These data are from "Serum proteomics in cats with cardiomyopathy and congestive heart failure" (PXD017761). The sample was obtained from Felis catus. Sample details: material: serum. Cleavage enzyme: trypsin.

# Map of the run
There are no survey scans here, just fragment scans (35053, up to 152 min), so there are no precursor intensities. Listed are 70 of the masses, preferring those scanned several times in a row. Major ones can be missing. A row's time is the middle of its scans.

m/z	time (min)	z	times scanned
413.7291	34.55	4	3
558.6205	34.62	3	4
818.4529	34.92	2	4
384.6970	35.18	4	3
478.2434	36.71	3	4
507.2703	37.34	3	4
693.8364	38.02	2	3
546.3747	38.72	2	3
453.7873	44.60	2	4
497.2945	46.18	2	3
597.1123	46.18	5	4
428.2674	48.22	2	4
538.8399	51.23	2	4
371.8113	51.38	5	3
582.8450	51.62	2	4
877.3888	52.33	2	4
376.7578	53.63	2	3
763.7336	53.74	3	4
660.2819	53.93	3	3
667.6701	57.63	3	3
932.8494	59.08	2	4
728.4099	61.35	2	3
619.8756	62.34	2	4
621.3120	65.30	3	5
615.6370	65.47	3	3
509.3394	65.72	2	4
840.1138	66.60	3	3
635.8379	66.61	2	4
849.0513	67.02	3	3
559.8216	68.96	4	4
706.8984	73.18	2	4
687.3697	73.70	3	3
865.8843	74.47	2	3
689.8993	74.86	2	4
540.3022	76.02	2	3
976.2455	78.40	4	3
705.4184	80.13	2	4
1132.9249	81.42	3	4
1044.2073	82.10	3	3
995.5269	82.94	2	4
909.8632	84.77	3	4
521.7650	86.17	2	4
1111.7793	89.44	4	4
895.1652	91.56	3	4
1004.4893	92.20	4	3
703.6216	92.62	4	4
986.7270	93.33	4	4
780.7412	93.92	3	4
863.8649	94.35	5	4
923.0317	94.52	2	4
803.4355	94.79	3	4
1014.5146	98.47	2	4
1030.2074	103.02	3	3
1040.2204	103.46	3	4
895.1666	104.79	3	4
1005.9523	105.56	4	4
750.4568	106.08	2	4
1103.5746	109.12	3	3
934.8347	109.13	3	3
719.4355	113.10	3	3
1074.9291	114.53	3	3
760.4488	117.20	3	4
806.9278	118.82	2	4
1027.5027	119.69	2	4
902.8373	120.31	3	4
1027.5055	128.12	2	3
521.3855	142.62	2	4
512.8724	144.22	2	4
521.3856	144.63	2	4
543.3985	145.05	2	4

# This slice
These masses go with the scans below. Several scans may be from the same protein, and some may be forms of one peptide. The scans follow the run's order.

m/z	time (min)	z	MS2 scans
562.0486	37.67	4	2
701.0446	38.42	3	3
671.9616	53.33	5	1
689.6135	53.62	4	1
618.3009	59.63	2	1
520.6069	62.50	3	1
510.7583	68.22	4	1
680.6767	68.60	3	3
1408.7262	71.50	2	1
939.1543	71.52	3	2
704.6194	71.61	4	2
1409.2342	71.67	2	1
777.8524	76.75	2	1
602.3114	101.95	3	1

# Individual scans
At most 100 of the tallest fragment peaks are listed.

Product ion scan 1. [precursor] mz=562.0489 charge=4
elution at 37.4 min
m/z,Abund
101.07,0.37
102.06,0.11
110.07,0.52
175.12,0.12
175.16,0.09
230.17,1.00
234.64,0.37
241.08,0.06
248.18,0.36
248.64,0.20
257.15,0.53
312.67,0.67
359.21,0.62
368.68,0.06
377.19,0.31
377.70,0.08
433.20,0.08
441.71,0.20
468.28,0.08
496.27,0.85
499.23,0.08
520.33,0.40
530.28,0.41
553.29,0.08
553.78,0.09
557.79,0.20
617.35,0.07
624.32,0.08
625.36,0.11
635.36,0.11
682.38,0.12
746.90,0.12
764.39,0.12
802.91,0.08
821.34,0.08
Putative peptide: (+229.16)-EHQEENQK(+229.16)EN(+0.98)K(+229.16)GS [very likely, 95%]
From: Alpha-1-acid glycoprotein (ORM1, A0ABI7WZE4)
Peak identities:
ion	m/z
cleaved tag	230.17
b2	496.27
b3 2+	312.67
b1	359.21
imm(H)	110.07
y3	520.33
imm(Q)	101.07
b4 2+	377.19
precursor-NH3 4+	557.79
b5 2+	441.71
b2 2+	248.64
y8 2+	682.38
y9 2+	746.90
y5	764.39
y4	635.36
imm(E)	102.06
y7 2+	625.36
a2	468.28
y10-NH3 2+	802.91
b3	624.32
b5-NH3 2+	433.20
y4-H2O	617.35
b4-NH3 2+	368.68

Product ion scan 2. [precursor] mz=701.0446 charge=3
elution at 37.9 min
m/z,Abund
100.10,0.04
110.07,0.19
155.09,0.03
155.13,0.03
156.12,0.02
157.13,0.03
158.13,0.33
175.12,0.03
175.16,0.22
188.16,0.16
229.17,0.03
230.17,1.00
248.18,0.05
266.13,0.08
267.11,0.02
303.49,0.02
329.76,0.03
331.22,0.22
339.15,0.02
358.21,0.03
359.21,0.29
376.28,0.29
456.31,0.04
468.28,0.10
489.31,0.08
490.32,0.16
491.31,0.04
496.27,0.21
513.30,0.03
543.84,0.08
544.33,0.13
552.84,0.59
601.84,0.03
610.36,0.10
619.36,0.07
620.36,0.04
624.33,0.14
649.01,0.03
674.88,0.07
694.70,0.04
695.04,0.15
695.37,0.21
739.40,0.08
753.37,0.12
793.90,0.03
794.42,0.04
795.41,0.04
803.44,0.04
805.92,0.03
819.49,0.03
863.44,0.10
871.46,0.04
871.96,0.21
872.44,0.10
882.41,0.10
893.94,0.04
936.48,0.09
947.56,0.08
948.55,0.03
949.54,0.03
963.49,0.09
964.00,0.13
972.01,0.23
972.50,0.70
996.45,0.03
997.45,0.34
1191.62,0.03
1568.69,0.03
Compared with scan 1, the neutral mass is about 144.05 Da lighter. Recurring here: that scan's b1, b2 and b3. Shifted by that mass, divided by the ion's charge: that scan's y3 to 376.28 (y1 here), y8 2+ to 610.36 (y6 2+ here), y9 2+ to 674.88 (y7 2+ here).
Putative peptide: (+229.16)-EHQEEN(+0.98)QK(+229.16)ENK(+229.16) [very likely, 95%]
From: Alpha-1-acid glycoprotein (ORM1, A0ABI7WZE4)
Peak identities:
ion	m/z
cleaved tag	230.17
y5 2+	552.84
b6	997.45
b1	359.21
y1	376.28
a1	331.22
y10 2+	871.96
b2	496.27
precursor-NH3 3+	695.37
imm(H)	110.07
y2	490.32
precursor-H2O 3+	695.04
b3	624.33
y5-NH3 2+	544.33
b4	753.37
y6 2+	610.36
a2	468.28
b10 2+	863.44
b5	882.41
y5-H2O 2+	543.84
y8 2+	739.40
internal HQ	266.13
y3	619.36
y7 2+	674.88
y9-H2O 2+	794.42
y9 2+	803.44
y6-NH3 2+	601.84

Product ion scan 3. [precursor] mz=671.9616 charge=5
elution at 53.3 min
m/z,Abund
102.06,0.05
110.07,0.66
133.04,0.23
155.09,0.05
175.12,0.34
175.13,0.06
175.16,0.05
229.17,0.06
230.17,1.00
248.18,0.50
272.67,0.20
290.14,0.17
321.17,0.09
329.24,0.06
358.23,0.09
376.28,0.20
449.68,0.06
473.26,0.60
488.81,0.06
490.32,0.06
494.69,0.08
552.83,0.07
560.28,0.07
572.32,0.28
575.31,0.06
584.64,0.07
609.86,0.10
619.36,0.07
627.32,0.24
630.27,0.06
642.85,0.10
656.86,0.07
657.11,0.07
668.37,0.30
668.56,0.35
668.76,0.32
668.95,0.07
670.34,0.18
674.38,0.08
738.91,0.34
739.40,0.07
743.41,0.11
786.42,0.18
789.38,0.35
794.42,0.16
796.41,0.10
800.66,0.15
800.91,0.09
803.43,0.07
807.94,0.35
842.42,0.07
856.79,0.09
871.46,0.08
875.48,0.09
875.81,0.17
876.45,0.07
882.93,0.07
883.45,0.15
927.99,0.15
Against scan 2, the neutral mass is about 1254.66 Da heavier. The peaks in common include scan 2's y1, y2, y3 and y5 2+.
Putative peptide: (+229.16)-QDVC(+57.02)GPLEK(+229.16)EHQEENQK(+229.16)ENK(+229.16) [near certain, 99%]
From: Alpha-1-acid glycoprotein (ORM1, A0ABI7WZE4)
Peak identities:
ion	m/z
cleaved tag	230.17
imm(H)	110.07
b2	473.26
b5	789.38
precursor-NH3 5+	668.56
b10 2+	807.94
y8 2+	738.91
precursor-NH3 5+ isotope	668.76
precursor-H2O 5+	668.37
b3	572.32
b12 3+	627.32
imm(C(cam))	133.04
y1	376.28
y13 3+	786.42
b13 3+	670.34
y9-NH3 2+	794.42
b9 2+	743.41
y6 2+	609.86
y16 3+	875.48
b1	358.23
y7 2+	674.38
y10 2+	871.46
y3	619.36
precursor-NH3 5+ 2nd isotope	668.95
b11 2+	876.45
b11 3+	584.64
y5 2+	552.83
y4 2+	488.81
y2	490.32
imm(E)	102.06

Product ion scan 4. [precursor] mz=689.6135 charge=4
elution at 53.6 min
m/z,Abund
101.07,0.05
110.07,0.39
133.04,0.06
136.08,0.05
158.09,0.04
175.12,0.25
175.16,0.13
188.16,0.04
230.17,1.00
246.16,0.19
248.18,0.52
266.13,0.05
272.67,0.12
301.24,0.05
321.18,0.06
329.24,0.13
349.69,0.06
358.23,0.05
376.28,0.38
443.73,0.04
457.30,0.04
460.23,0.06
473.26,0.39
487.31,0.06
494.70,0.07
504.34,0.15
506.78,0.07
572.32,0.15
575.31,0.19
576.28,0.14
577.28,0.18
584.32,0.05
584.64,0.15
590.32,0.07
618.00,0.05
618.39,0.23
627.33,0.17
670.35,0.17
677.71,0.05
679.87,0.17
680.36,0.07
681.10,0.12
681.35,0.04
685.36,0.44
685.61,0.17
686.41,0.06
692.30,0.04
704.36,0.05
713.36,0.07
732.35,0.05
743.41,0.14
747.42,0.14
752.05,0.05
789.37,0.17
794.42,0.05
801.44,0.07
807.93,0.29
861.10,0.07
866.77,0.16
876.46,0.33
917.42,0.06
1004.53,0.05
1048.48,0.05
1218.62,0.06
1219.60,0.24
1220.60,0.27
Against scan 3, the neutral mass is about 600.35 Da lighter. The peaks in common include scan 3's b3, b5, b9 2+, b10 2+, b11 3+, b12 3+, b13 3+ and y1.
Putative peptide: (+229.16)-QDVC(+57.02)GPLEK(+229.16)EHQEENQK(+229.16) [near certain, 99%]
From: Alpha-1-acid glycoprotein (ORM1, A0ABI7WZE4)
Peak identities:
ion	m/z
cleaved tag	230.17
precursor-NH3 4+	685.36
b2	473.26
imm(H)	110.07
y1	376.28
y5	876.46
b10 2+	807.93
y3	618.39
b12 3+	627.33
b13 3+	670.35
b5	789.37
precursor-NH3 4+ isotope	685.61
b3	572.32
y2	504.34
b11 3+	584.64
y4	747.42
b9 2+	743.41
b14 3+	713.36
y2-NH3	487.31
imm(C(cam))	133.04
b4	732.35
internal HQ	266.13
b1	358.23
a4	704.36
imm(Q)	101.07
y6	1004.53

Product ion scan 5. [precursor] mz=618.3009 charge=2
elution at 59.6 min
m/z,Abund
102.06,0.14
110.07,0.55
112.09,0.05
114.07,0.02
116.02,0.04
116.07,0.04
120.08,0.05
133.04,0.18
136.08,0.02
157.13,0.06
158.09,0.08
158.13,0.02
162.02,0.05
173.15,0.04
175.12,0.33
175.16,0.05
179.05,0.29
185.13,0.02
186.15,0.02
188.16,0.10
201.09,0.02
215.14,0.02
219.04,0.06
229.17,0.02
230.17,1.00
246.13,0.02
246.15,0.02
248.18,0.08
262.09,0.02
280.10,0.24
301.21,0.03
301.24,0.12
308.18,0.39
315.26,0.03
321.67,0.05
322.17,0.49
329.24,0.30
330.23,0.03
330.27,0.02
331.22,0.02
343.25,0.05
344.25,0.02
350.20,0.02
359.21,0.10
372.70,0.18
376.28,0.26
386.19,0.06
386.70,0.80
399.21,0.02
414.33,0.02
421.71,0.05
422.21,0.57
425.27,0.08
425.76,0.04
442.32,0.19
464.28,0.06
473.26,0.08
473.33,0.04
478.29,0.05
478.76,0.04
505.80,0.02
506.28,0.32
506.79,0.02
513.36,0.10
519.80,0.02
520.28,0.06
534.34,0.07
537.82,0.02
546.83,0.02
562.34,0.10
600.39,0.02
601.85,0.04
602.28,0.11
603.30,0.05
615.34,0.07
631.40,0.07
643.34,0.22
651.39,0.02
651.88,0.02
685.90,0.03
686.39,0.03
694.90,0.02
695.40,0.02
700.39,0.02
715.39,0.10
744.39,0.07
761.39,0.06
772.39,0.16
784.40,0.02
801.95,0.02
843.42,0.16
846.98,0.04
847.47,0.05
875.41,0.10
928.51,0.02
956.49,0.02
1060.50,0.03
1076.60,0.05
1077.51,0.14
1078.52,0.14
Putative peptide: (+229.16)-EFHEAITC(+57.02) [near certain, 99%]
From: Alpha-1-acid glycoprotein (ORM1, A0ABI7WZE4)
Peak identities:
ion	m/z
cleaved tag	230.17
b4 2+	386.70
b5 2+	422.21
imm(H)	110.07
b2	506.28
y1	179.05
y2	280.10
b3	643.34
imm(C(cam))	133.04
b5	843.42
b4	772.39
imm(E)	102.06
a4	744.39
a3	615.34
b7-H2O 2+	520.28
a2	478.29
imm(F)	120.08
b6 2+	478.76
y2-H2O	262.09
a1	331.22

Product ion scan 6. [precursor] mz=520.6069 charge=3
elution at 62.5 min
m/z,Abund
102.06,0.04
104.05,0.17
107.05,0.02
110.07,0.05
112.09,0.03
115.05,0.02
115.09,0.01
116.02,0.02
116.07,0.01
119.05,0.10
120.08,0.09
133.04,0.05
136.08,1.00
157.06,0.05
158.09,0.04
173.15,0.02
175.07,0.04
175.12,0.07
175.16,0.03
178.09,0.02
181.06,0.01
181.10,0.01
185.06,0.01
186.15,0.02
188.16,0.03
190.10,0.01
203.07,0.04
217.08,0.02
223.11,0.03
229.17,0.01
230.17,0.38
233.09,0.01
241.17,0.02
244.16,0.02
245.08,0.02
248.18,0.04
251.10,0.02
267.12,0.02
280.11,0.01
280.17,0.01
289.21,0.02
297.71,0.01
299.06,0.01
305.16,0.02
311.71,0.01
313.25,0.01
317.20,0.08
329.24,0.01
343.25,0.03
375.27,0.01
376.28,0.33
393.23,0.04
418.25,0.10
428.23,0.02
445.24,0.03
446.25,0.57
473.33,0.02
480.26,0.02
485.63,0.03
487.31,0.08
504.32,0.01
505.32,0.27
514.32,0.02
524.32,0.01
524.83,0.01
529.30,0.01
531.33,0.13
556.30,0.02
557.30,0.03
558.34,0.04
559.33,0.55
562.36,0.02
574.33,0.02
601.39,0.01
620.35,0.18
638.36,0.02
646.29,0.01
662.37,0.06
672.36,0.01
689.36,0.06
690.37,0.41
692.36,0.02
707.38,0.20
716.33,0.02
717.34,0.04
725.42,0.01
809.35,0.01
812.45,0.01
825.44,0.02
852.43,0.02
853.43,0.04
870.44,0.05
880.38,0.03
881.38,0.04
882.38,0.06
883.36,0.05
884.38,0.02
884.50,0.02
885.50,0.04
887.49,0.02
Putative peptide: (+229.16)-SEIMYSDEK(+229.16) [near certain, 99%]
From: Alpha-1-acid glycoprotein (ORM1, A0ABI7WZE4)
Peak identities:
ion	m/z
imm(Y)	136.08
b2	446.25
b3	559.33
b4	690.37
cleaved tag	230.17
y1	376.28
y2	505.32
y4	707.38
y3	620.35
imm(M)	104.05
a3	531.33
a2	418.25
y2-H2O	487.31
b1	317.20
y4-H2O	689.36
a4	662.37
y5	870.44
internal SD	203.07
imm(E)	102.06
internal SD-CO	175.07
b5	853.43
internal YS-CO	223.11
a1	289.21
internal DE-CO	217.08
a5	825.44
internal YS	251.10
y2-H2O 2+	244.16
y5-H2O	852.43
b2-H2O	428.23
internal DE	245.08
internal SD-H2O	185.06
internal YS-H2O	233.09
b4-H2O	672.36

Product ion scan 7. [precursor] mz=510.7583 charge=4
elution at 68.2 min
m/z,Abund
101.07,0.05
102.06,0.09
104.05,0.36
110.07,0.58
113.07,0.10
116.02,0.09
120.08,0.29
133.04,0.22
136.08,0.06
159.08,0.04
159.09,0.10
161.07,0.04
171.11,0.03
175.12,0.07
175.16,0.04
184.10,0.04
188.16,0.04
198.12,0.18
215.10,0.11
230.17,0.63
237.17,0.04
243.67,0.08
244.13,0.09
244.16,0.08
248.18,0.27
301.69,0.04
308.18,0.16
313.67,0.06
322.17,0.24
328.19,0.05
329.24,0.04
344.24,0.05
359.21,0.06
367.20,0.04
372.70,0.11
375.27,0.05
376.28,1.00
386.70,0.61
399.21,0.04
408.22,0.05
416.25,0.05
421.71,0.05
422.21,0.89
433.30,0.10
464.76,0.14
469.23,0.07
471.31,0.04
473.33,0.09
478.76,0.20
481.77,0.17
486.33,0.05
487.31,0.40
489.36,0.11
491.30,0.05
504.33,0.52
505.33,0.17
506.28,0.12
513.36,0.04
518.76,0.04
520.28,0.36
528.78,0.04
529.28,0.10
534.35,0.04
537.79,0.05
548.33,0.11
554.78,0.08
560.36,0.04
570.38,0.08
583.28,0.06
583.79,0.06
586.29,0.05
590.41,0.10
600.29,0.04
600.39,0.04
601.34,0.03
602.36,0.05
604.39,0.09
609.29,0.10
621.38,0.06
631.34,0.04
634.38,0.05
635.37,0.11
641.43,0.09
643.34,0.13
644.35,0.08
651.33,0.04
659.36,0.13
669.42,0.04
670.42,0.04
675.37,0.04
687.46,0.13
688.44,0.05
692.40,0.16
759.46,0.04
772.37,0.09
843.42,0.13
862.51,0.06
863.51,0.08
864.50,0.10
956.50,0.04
Compared with scan 5, the neutral mass is about 804.42 Da heavier. Recurring here: scan 5's b2, b3, b4, b4 2+, b5, b5 2+ and b6 2+.
Putative peptide: (+229.16)-EFHEAITC(+57.02)MGMQK(+229.16) [near certain, 99%]
From: Alpha-1-acid glycoprotein (ORM1, A0ABI7WZE4)
Peak identities:
ion	m/z
y1	376.28
b5 2+	422.21
cleaved tag	230.17
b4 2+	386.70
imm(H)	110.07
y2	504.33
y2-NH3	487.31
b7-H2O 2+	520.28
imm(M)	104.05
imm(F)	120.08
b3 2+	322.17
imm(C(cam))	133.04
b6 2+	478.76
y4	692.40
b3	643.34
b5	843.42
b2	506.28
y3	635.37
b7 2+	529.28
b8 2+	609.29
imm(E)	102.06
b4	772.37
y2-NH3 2+	244.16
b1	359.21
imm(Q)	101.07
y2-H2O	486.33
b8-H2O 2+	600.29
b6	956.50
y4-NH3	675.37

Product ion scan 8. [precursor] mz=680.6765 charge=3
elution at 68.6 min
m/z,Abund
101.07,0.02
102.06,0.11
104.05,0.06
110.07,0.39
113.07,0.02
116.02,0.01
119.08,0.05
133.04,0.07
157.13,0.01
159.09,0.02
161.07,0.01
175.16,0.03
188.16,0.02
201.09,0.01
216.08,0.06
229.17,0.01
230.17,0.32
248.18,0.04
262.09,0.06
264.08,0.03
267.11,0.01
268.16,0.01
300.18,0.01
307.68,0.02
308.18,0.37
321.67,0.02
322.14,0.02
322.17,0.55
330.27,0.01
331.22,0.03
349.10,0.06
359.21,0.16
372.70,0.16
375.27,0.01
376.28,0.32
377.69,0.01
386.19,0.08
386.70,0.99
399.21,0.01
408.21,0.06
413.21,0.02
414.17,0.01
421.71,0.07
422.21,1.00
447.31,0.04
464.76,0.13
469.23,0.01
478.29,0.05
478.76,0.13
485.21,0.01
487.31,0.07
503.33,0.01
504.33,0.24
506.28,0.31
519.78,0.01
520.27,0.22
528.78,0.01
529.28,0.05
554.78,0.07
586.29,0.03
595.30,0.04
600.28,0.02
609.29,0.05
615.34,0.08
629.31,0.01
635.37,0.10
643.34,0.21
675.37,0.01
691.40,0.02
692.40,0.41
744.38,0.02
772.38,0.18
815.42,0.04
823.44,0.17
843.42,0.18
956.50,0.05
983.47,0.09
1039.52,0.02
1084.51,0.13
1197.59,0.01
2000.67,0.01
The same neutral mass as scan 7, at another charge and at about the same time. The peaks in common include that scan's b6, b6 2+, b7 2+, b8 2+, y1, y2, y3 and y4.
Putative peptide: (+229.16)-EFHEAITC(+57.02)MGMQK(+229.16) [near certain, 99%]
From: Alpha-1-acid glycoprotein (ORM1, A0ABI7WZE4)
Peak identities:
ion	m/z
b5 2+	422.21
b4 2+	386.70
b3 2+	322.17
y4	692.40
imm(H)	110.07
cleaved tag	230.17
y1	376.28
b2	506.28
y2	504.33
b7-H2O 2+	520.27
b3	643.34
b5	843.42
b4	772.38
y5	823.44
b1	359.21
b6 2+	478.76
y7	1084.51
imm(E)	102.06
y3	635.37
y6	983.47
a3	615.34
y2-NH3	487.31
imm(C(cam))	133.04
internal TC(+57.02)	262.09
internal C(+57.02)MG	349.10
imm(M)	104.05
b8 2+	609.29
b7 2+	529.28
a2	478.29
b6	956.50
a1	331.22
b5-H2O 2+	413.21
imm(Q)	101.07
b8-H2O 2+	600.28
internal HE	267.11
y4-NH3	675.37
b4-H2O 2+	377.69
internal FHEA	485.21
internal FHE	414.17
internal EA	201.09

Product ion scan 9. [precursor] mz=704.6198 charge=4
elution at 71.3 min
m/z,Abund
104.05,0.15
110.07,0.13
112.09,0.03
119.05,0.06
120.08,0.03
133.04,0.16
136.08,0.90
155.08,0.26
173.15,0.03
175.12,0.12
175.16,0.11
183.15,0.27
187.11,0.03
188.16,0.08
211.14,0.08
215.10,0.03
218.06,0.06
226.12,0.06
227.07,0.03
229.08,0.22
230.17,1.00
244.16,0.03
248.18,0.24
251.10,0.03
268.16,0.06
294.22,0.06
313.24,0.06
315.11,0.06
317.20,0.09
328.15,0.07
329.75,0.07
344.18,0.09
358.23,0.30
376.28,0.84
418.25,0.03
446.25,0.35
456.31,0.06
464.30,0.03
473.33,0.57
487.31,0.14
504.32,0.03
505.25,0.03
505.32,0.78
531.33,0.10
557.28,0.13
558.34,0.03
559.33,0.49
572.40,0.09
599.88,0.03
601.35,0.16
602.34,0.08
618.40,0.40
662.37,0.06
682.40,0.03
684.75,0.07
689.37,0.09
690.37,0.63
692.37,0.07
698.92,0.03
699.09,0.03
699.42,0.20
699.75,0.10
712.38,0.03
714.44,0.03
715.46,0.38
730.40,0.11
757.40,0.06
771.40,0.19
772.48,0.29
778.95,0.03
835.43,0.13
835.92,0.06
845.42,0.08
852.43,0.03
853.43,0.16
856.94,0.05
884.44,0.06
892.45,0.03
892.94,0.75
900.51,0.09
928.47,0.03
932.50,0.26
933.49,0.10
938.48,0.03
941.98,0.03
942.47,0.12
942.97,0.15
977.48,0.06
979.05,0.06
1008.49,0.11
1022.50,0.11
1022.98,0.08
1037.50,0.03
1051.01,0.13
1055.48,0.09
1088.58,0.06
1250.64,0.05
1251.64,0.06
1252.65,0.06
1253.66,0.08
Compared with scan 6, the neutral mass is about 1255.65 Da heavier. Recurring here: that scan's b1, b2, b3, b4, b5, y1 and y2.
Putative peptide: (+229.16)-SEIMYSDEK(+229.16)QDVC(+57.02)GPLEK(+229.16) [near certain, 99%]
From: Alpha-1-acid glycoprotein (ORM1, A0ABI7WZE4)
Peak identities:
ion	m/z
cleaved tag	230.17
imm(Y)	136.08
y1	376.28
y2	505.32
b11 2+	892.94
b4	690.37
b3	559.33
y3	618.40
y4	715.46
b2	446.25
y4 2+	358.23
y5	772.48
internal PL-CO	183.15
y6	932.50
internal GP	155.08
b9 2+	771.40
imm(C(cam))	133.04
b5	853.43
internal K(+229.16)QD	601.35
b12 2+ isotope	942.97
imm(M)	104.05
y2-H2O	487.31
b14 2+	1051.01
b10 2+	835.43
b12 2+	942.47
b13 2+	1022.50
internal DEK(+229.16)Q	730.40
a3	531.33
b7	1055.48
internal SDEK(+229.16)	689.37
b1	317.20
internal DEK(+229.16)	602.34
internal PL	211.14
internal C(+57.02)GP	315.11
b11-NH3 2+	884.44
internal GPL	268.16
internal C(+57.02)G	218.06
internal YS	251.10
a2	418.25
internal DV-CO	187.11
internal DV	215.10
y12 2+	938.48

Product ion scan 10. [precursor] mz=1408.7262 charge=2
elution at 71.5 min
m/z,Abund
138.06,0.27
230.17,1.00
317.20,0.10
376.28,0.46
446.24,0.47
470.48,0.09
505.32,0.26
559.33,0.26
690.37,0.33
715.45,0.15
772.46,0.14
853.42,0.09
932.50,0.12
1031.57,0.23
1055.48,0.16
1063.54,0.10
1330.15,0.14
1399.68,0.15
Putative peptide: (+229.16)-SEIMYSDEK(+229.16)QDVC(+57.02)GPLEK(+229.16) selected as M+1 [very likely, 95%]
From: Alpha-1-acid glycoprotein (ORM1, A0ABI7WZE4)
Peak identities:
ion	m/z
cleaved tag	230.17
b2	446.24
y1	376.28
b4	690.37
b3	559.33
y2	505.32
y7	1031.57
b7	1055.48
y4	715.45
y5	772.46
y6	932.50
b1	317.20
y14 2+	1063.54
b5	853.42

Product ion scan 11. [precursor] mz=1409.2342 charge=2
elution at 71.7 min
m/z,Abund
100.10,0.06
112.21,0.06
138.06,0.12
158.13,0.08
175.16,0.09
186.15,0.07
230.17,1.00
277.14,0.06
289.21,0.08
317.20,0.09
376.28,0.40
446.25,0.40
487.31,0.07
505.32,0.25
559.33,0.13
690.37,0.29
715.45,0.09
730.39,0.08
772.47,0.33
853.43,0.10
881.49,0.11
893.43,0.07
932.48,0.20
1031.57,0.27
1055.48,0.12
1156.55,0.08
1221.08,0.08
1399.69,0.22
Putative peptide: (+229.16)-SEIMYSDEK(+229.16)QDVC(+57.02)GPLEK(+229.16) selected as M+2 [very likely, 95%]
From: Alpha-1-acid glycoprotein (ORM1, A0ABI7WZE4)
Peak identities:
ion	m/z
cleaved tag	230.17
b2	446.25
y1	376.28
y5	772.47
b4	690.37
y7	1031.57
y2	505.32
precursor-NH3 2+	1399.69
b3	559.33
b7	1055.48
b5	853.43
b1	317.20
y4	715.45
internal DEK(+229.16)Q	730.39
a1	289.21
y2-H2O	487.31

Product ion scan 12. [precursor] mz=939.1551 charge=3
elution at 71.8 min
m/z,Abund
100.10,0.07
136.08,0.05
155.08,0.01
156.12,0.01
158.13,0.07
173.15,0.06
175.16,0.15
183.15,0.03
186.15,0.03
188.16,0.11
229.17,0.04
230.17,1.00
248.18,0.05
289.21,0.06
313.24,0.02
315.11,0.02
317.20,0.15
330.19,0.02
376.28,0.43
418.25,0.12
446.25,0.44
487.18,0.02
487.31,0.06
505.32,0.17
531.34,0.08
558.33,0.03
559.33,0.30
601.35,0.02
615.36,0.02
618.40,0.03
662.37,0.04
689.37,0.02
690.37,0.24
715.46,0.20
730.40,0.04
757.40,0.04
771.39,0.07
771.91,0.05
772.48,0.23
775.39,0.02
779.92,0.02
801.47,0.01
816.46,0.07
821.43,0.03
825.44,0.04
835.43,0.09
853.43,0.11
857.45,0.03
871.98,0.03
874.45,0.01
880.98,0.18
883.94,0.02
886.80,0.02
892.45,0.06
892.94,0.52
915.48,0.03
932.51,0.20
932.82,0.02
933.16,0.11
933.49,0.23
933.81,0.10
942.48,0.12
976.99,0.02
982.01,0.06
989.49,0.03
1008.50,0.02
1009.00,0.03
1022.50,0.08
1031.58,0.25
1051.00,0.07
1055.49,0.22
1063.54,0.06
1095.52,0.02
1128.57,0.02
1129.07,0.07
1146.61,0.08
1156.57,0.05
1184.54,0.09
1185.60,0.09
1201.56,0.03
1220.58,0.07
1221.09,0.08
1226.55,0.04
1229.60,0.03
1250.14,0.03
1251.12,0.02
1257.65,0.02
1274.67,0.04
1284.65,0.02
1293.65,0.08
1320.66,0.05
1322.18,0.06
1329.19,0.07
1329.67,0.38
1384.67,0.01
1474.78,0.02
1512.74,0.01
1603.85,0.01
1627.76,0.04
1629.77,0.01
The same neutral mass as scan 9, in a different charge state and at about the same time. Recurring here: scan 9's b13 2+, b14 2+, y1, y2, y3, y4, y5 and y6.
Putative peptide: (+229.16)-SEIMYSDEK(+229.16)QDVC(+57.02)GPLEK(+229.16) [near certain, 99%]
From: Alpha-1-acid glycoprotein (ORM1, A0ABI7WZE4)
Peak identities:
ion	m/z
cleaved tag	230.17
b11 2+	892.94
b2	446.25
y1	376.28
b3	559.33
y7	1031.58
b4	690.37
y5	772.48
b7	1055.49
y6	932.51
y4	715.46
y11 2+	880.98
y2	505.32
b1	317.20
a2	418.25
b12 2+	942.48
b5	853.43
b10 2+	835.43
b8	1184.54
y16 2+	1185.60
a3	531.34
y8	1146.61
b13 2+	1022.50
b14 2+	1051.00
y10 2+	816.46
y15 2+	1129.07
y13 2+	982.01
a1	289.21
y2-H2O	487.31
y14 2+	1063.54
imm(Y)	136.08
y9	1274.67
a5	825.44
a4	662.37
internal DEK(+229.16)Q	730.40
y11-H2O 2+	871.98
y6-NH3	915.48
y17 2+	1250.14
y3	618.40
internal K(+229.16)QD	601.35
b11-H2O 2+	883.94
internal SDEK(+229.16)	689.37
internal C(+57.02)GP	315.11
internal GP	155.08

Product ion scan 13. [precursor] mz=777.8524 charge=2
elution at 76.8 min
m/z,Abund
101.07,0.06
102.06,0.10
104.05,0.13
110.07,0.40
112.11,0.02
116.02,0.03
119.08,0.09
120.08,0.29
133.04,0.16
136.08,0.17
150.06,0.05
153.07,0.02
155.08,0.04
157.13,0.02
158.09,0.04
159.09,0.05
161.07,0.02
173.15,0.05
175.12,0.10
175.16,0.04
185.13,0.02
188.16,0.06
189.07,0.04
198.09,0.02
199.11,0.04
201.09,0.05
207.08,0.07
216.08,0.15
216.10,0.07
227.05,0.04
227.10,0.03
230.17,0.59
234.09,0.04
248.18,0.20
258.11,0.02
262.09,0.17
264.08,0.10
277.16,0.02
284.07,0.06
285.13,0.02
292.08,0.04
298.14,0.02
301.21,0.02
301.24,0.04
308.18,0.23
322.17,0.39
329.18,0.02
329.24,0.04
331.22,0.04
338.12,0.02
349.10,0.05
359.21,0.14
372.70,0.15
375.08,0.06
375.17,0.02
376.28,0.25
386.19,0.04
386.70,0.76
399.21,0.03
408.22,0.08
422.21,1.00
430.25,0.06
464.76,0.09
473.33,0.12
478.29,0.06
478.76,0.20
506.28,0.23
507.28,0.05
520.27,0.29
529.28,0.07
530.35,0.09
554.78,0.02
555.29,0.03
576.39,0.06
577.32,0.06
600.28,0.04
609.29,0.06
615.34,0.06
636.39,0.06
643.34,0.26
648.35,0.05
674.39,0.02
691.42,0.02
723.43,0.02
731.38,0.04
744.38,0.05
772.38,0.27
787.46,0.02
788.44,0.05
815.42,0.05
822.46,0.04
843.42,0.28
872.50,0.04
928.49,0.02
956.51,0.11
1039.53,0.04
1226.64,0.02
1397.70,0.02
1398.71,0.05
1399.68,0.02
Compared with scan 5, this peptide measures about 319.10 Da heavier. Recurring here: scan 5's b2, b3, b4, b5, b5 2+ and b6 2+.
Putative peptide: (+229.16)-EFHEAITC(+57.02)MGM [near certain, 99%]
From: Alpha-1-acid glycoprotein (ORM1, A0ABI7WZE4)
Peak identities:
ion	m/z
b5 2+	422.21
cleaved tag	230.17
imm(H)	110.07
imm(F)	120.08
b7-H2O 2+	520.27
b5	843.42
b4	772.38
b3	643.34
b2	506.28
b6 2+	478.76
internal TC(+57.02)	262.09
imm(C(cam))	133.04
b1	359.21
imm(M)	104.05
b6	956.51
imm(E)	102.06
internal C(+57.02)M-CO	264.08
y2	207.08
b7 2+	529.28
a3	615.34
b8 2+	609.29
a2	478.29
a4	744.38
y1	150.06
internal EA	201.09
internal C(+57.02)MG	349.10
a5	815.42
y2-H2O	189.07
a1	331.22
internal TC(+57.02)-CO	234.09
internal C(+57.02)M	292.08
internal AI-CO	157.13
internal ITC(+57.02)	375.17
y3	338.12
internal FH	285.13
internal AI	185.13

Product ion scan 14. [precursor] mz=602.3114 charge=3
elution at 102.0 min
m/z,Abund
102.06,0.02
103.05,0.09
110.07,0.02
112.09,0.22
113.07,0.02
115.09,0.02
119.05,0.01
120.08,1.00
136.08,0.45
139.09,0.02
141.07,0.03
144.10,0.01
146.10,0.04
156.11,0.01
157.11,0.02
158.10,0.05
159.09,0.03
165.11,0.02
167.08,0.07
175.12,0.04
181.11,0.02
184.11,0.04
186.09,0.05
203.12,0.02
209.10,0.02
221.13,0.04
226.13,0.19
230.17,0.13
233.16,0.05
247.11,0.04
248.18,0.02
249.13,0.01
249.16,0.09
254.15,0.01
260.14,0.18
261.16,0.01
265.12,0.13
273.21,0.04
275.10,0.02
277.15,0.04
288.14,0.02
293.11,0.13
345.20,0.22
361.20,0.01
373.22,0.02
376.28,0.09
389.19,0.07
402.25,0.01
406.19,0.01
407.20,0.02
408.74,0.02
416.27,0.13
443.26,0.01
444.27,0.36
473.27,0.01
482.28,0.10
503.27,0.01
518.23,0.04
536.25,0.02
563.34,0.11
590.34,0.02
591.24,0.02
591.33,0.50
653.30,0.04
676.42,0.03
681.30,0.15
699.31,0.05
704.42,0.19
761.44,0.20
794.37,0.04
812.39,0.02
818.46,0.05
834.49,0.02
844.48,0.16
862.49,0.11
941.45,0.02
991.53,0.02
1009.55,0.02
Putative peptide: not identified

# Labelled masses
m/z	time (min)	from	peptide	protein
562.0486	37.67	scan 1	(+229.16)-EHQEENQK(+229.16)EN(+0.98)K(+229.16)GS	ORM1
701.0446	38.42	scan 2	(+229.16)-EHQEEN(+0.98)QK(+229.16)ENK(+229.16)	ORM1
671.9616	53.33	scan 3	(+229.16)-QDVC(+57.02)GPLEK(+229.16)EHQEENQK(+229.16)ENK(+229.16)	ORM1
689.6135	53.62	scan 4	(+229.16)-QDVC(+57.02)GPLEK(+229.16)EHQEENQK(+229.16)	ORM1
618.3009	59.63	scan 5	(+229.16)-EFHEAITC(+57.02)	ORM1
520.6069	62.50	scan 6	(+229.16)-SEIMYSDEK(+229.16)	ORM1
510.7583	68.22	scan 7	(+229.16)-EFHEAITC(+57.02)MGMQK(+229.16)	ORM1
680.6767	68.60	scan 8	(+229.16)-EFHEAITC(+57.02)MGMQK(+229.16)	ORM1
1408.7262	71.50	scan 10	(+229.16)-SEIMYSDEK(+229.16)QDVC(+57.02)GPLEK(+229.16) selected as M+1	ORM1
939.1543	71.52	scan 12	(+229.16)-SEIMYSDEK(+229.16)QDVC(+57.02)GPLEK(+229.16)	ORM1
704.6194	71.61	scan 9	(+229.16)-SEIMYSDEK(+229.16)QDVC(+57.02)GPLEK(+229.16)	ORM1
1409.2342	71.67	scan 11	(+229.16)-SEIMYSDEK(+229.16)QDVC(+57.02)GPLEK(+229.16) selected as M+2	ORM1
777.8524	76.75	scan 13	(+229.16)-EFHEAITC(+57.02)MGM	ORM1
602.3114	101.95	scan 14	not assigned	-

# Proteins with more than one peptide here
- Scans 1, 2, 3, 4, 5, 6, 7, 8, 9, 10, 11, 12 and 13: 9 peptides of Alpha-1-acid glycoprotein (ORM1, A0ABI7WZE4). These scans cover residues 158-201 of its 201 residues.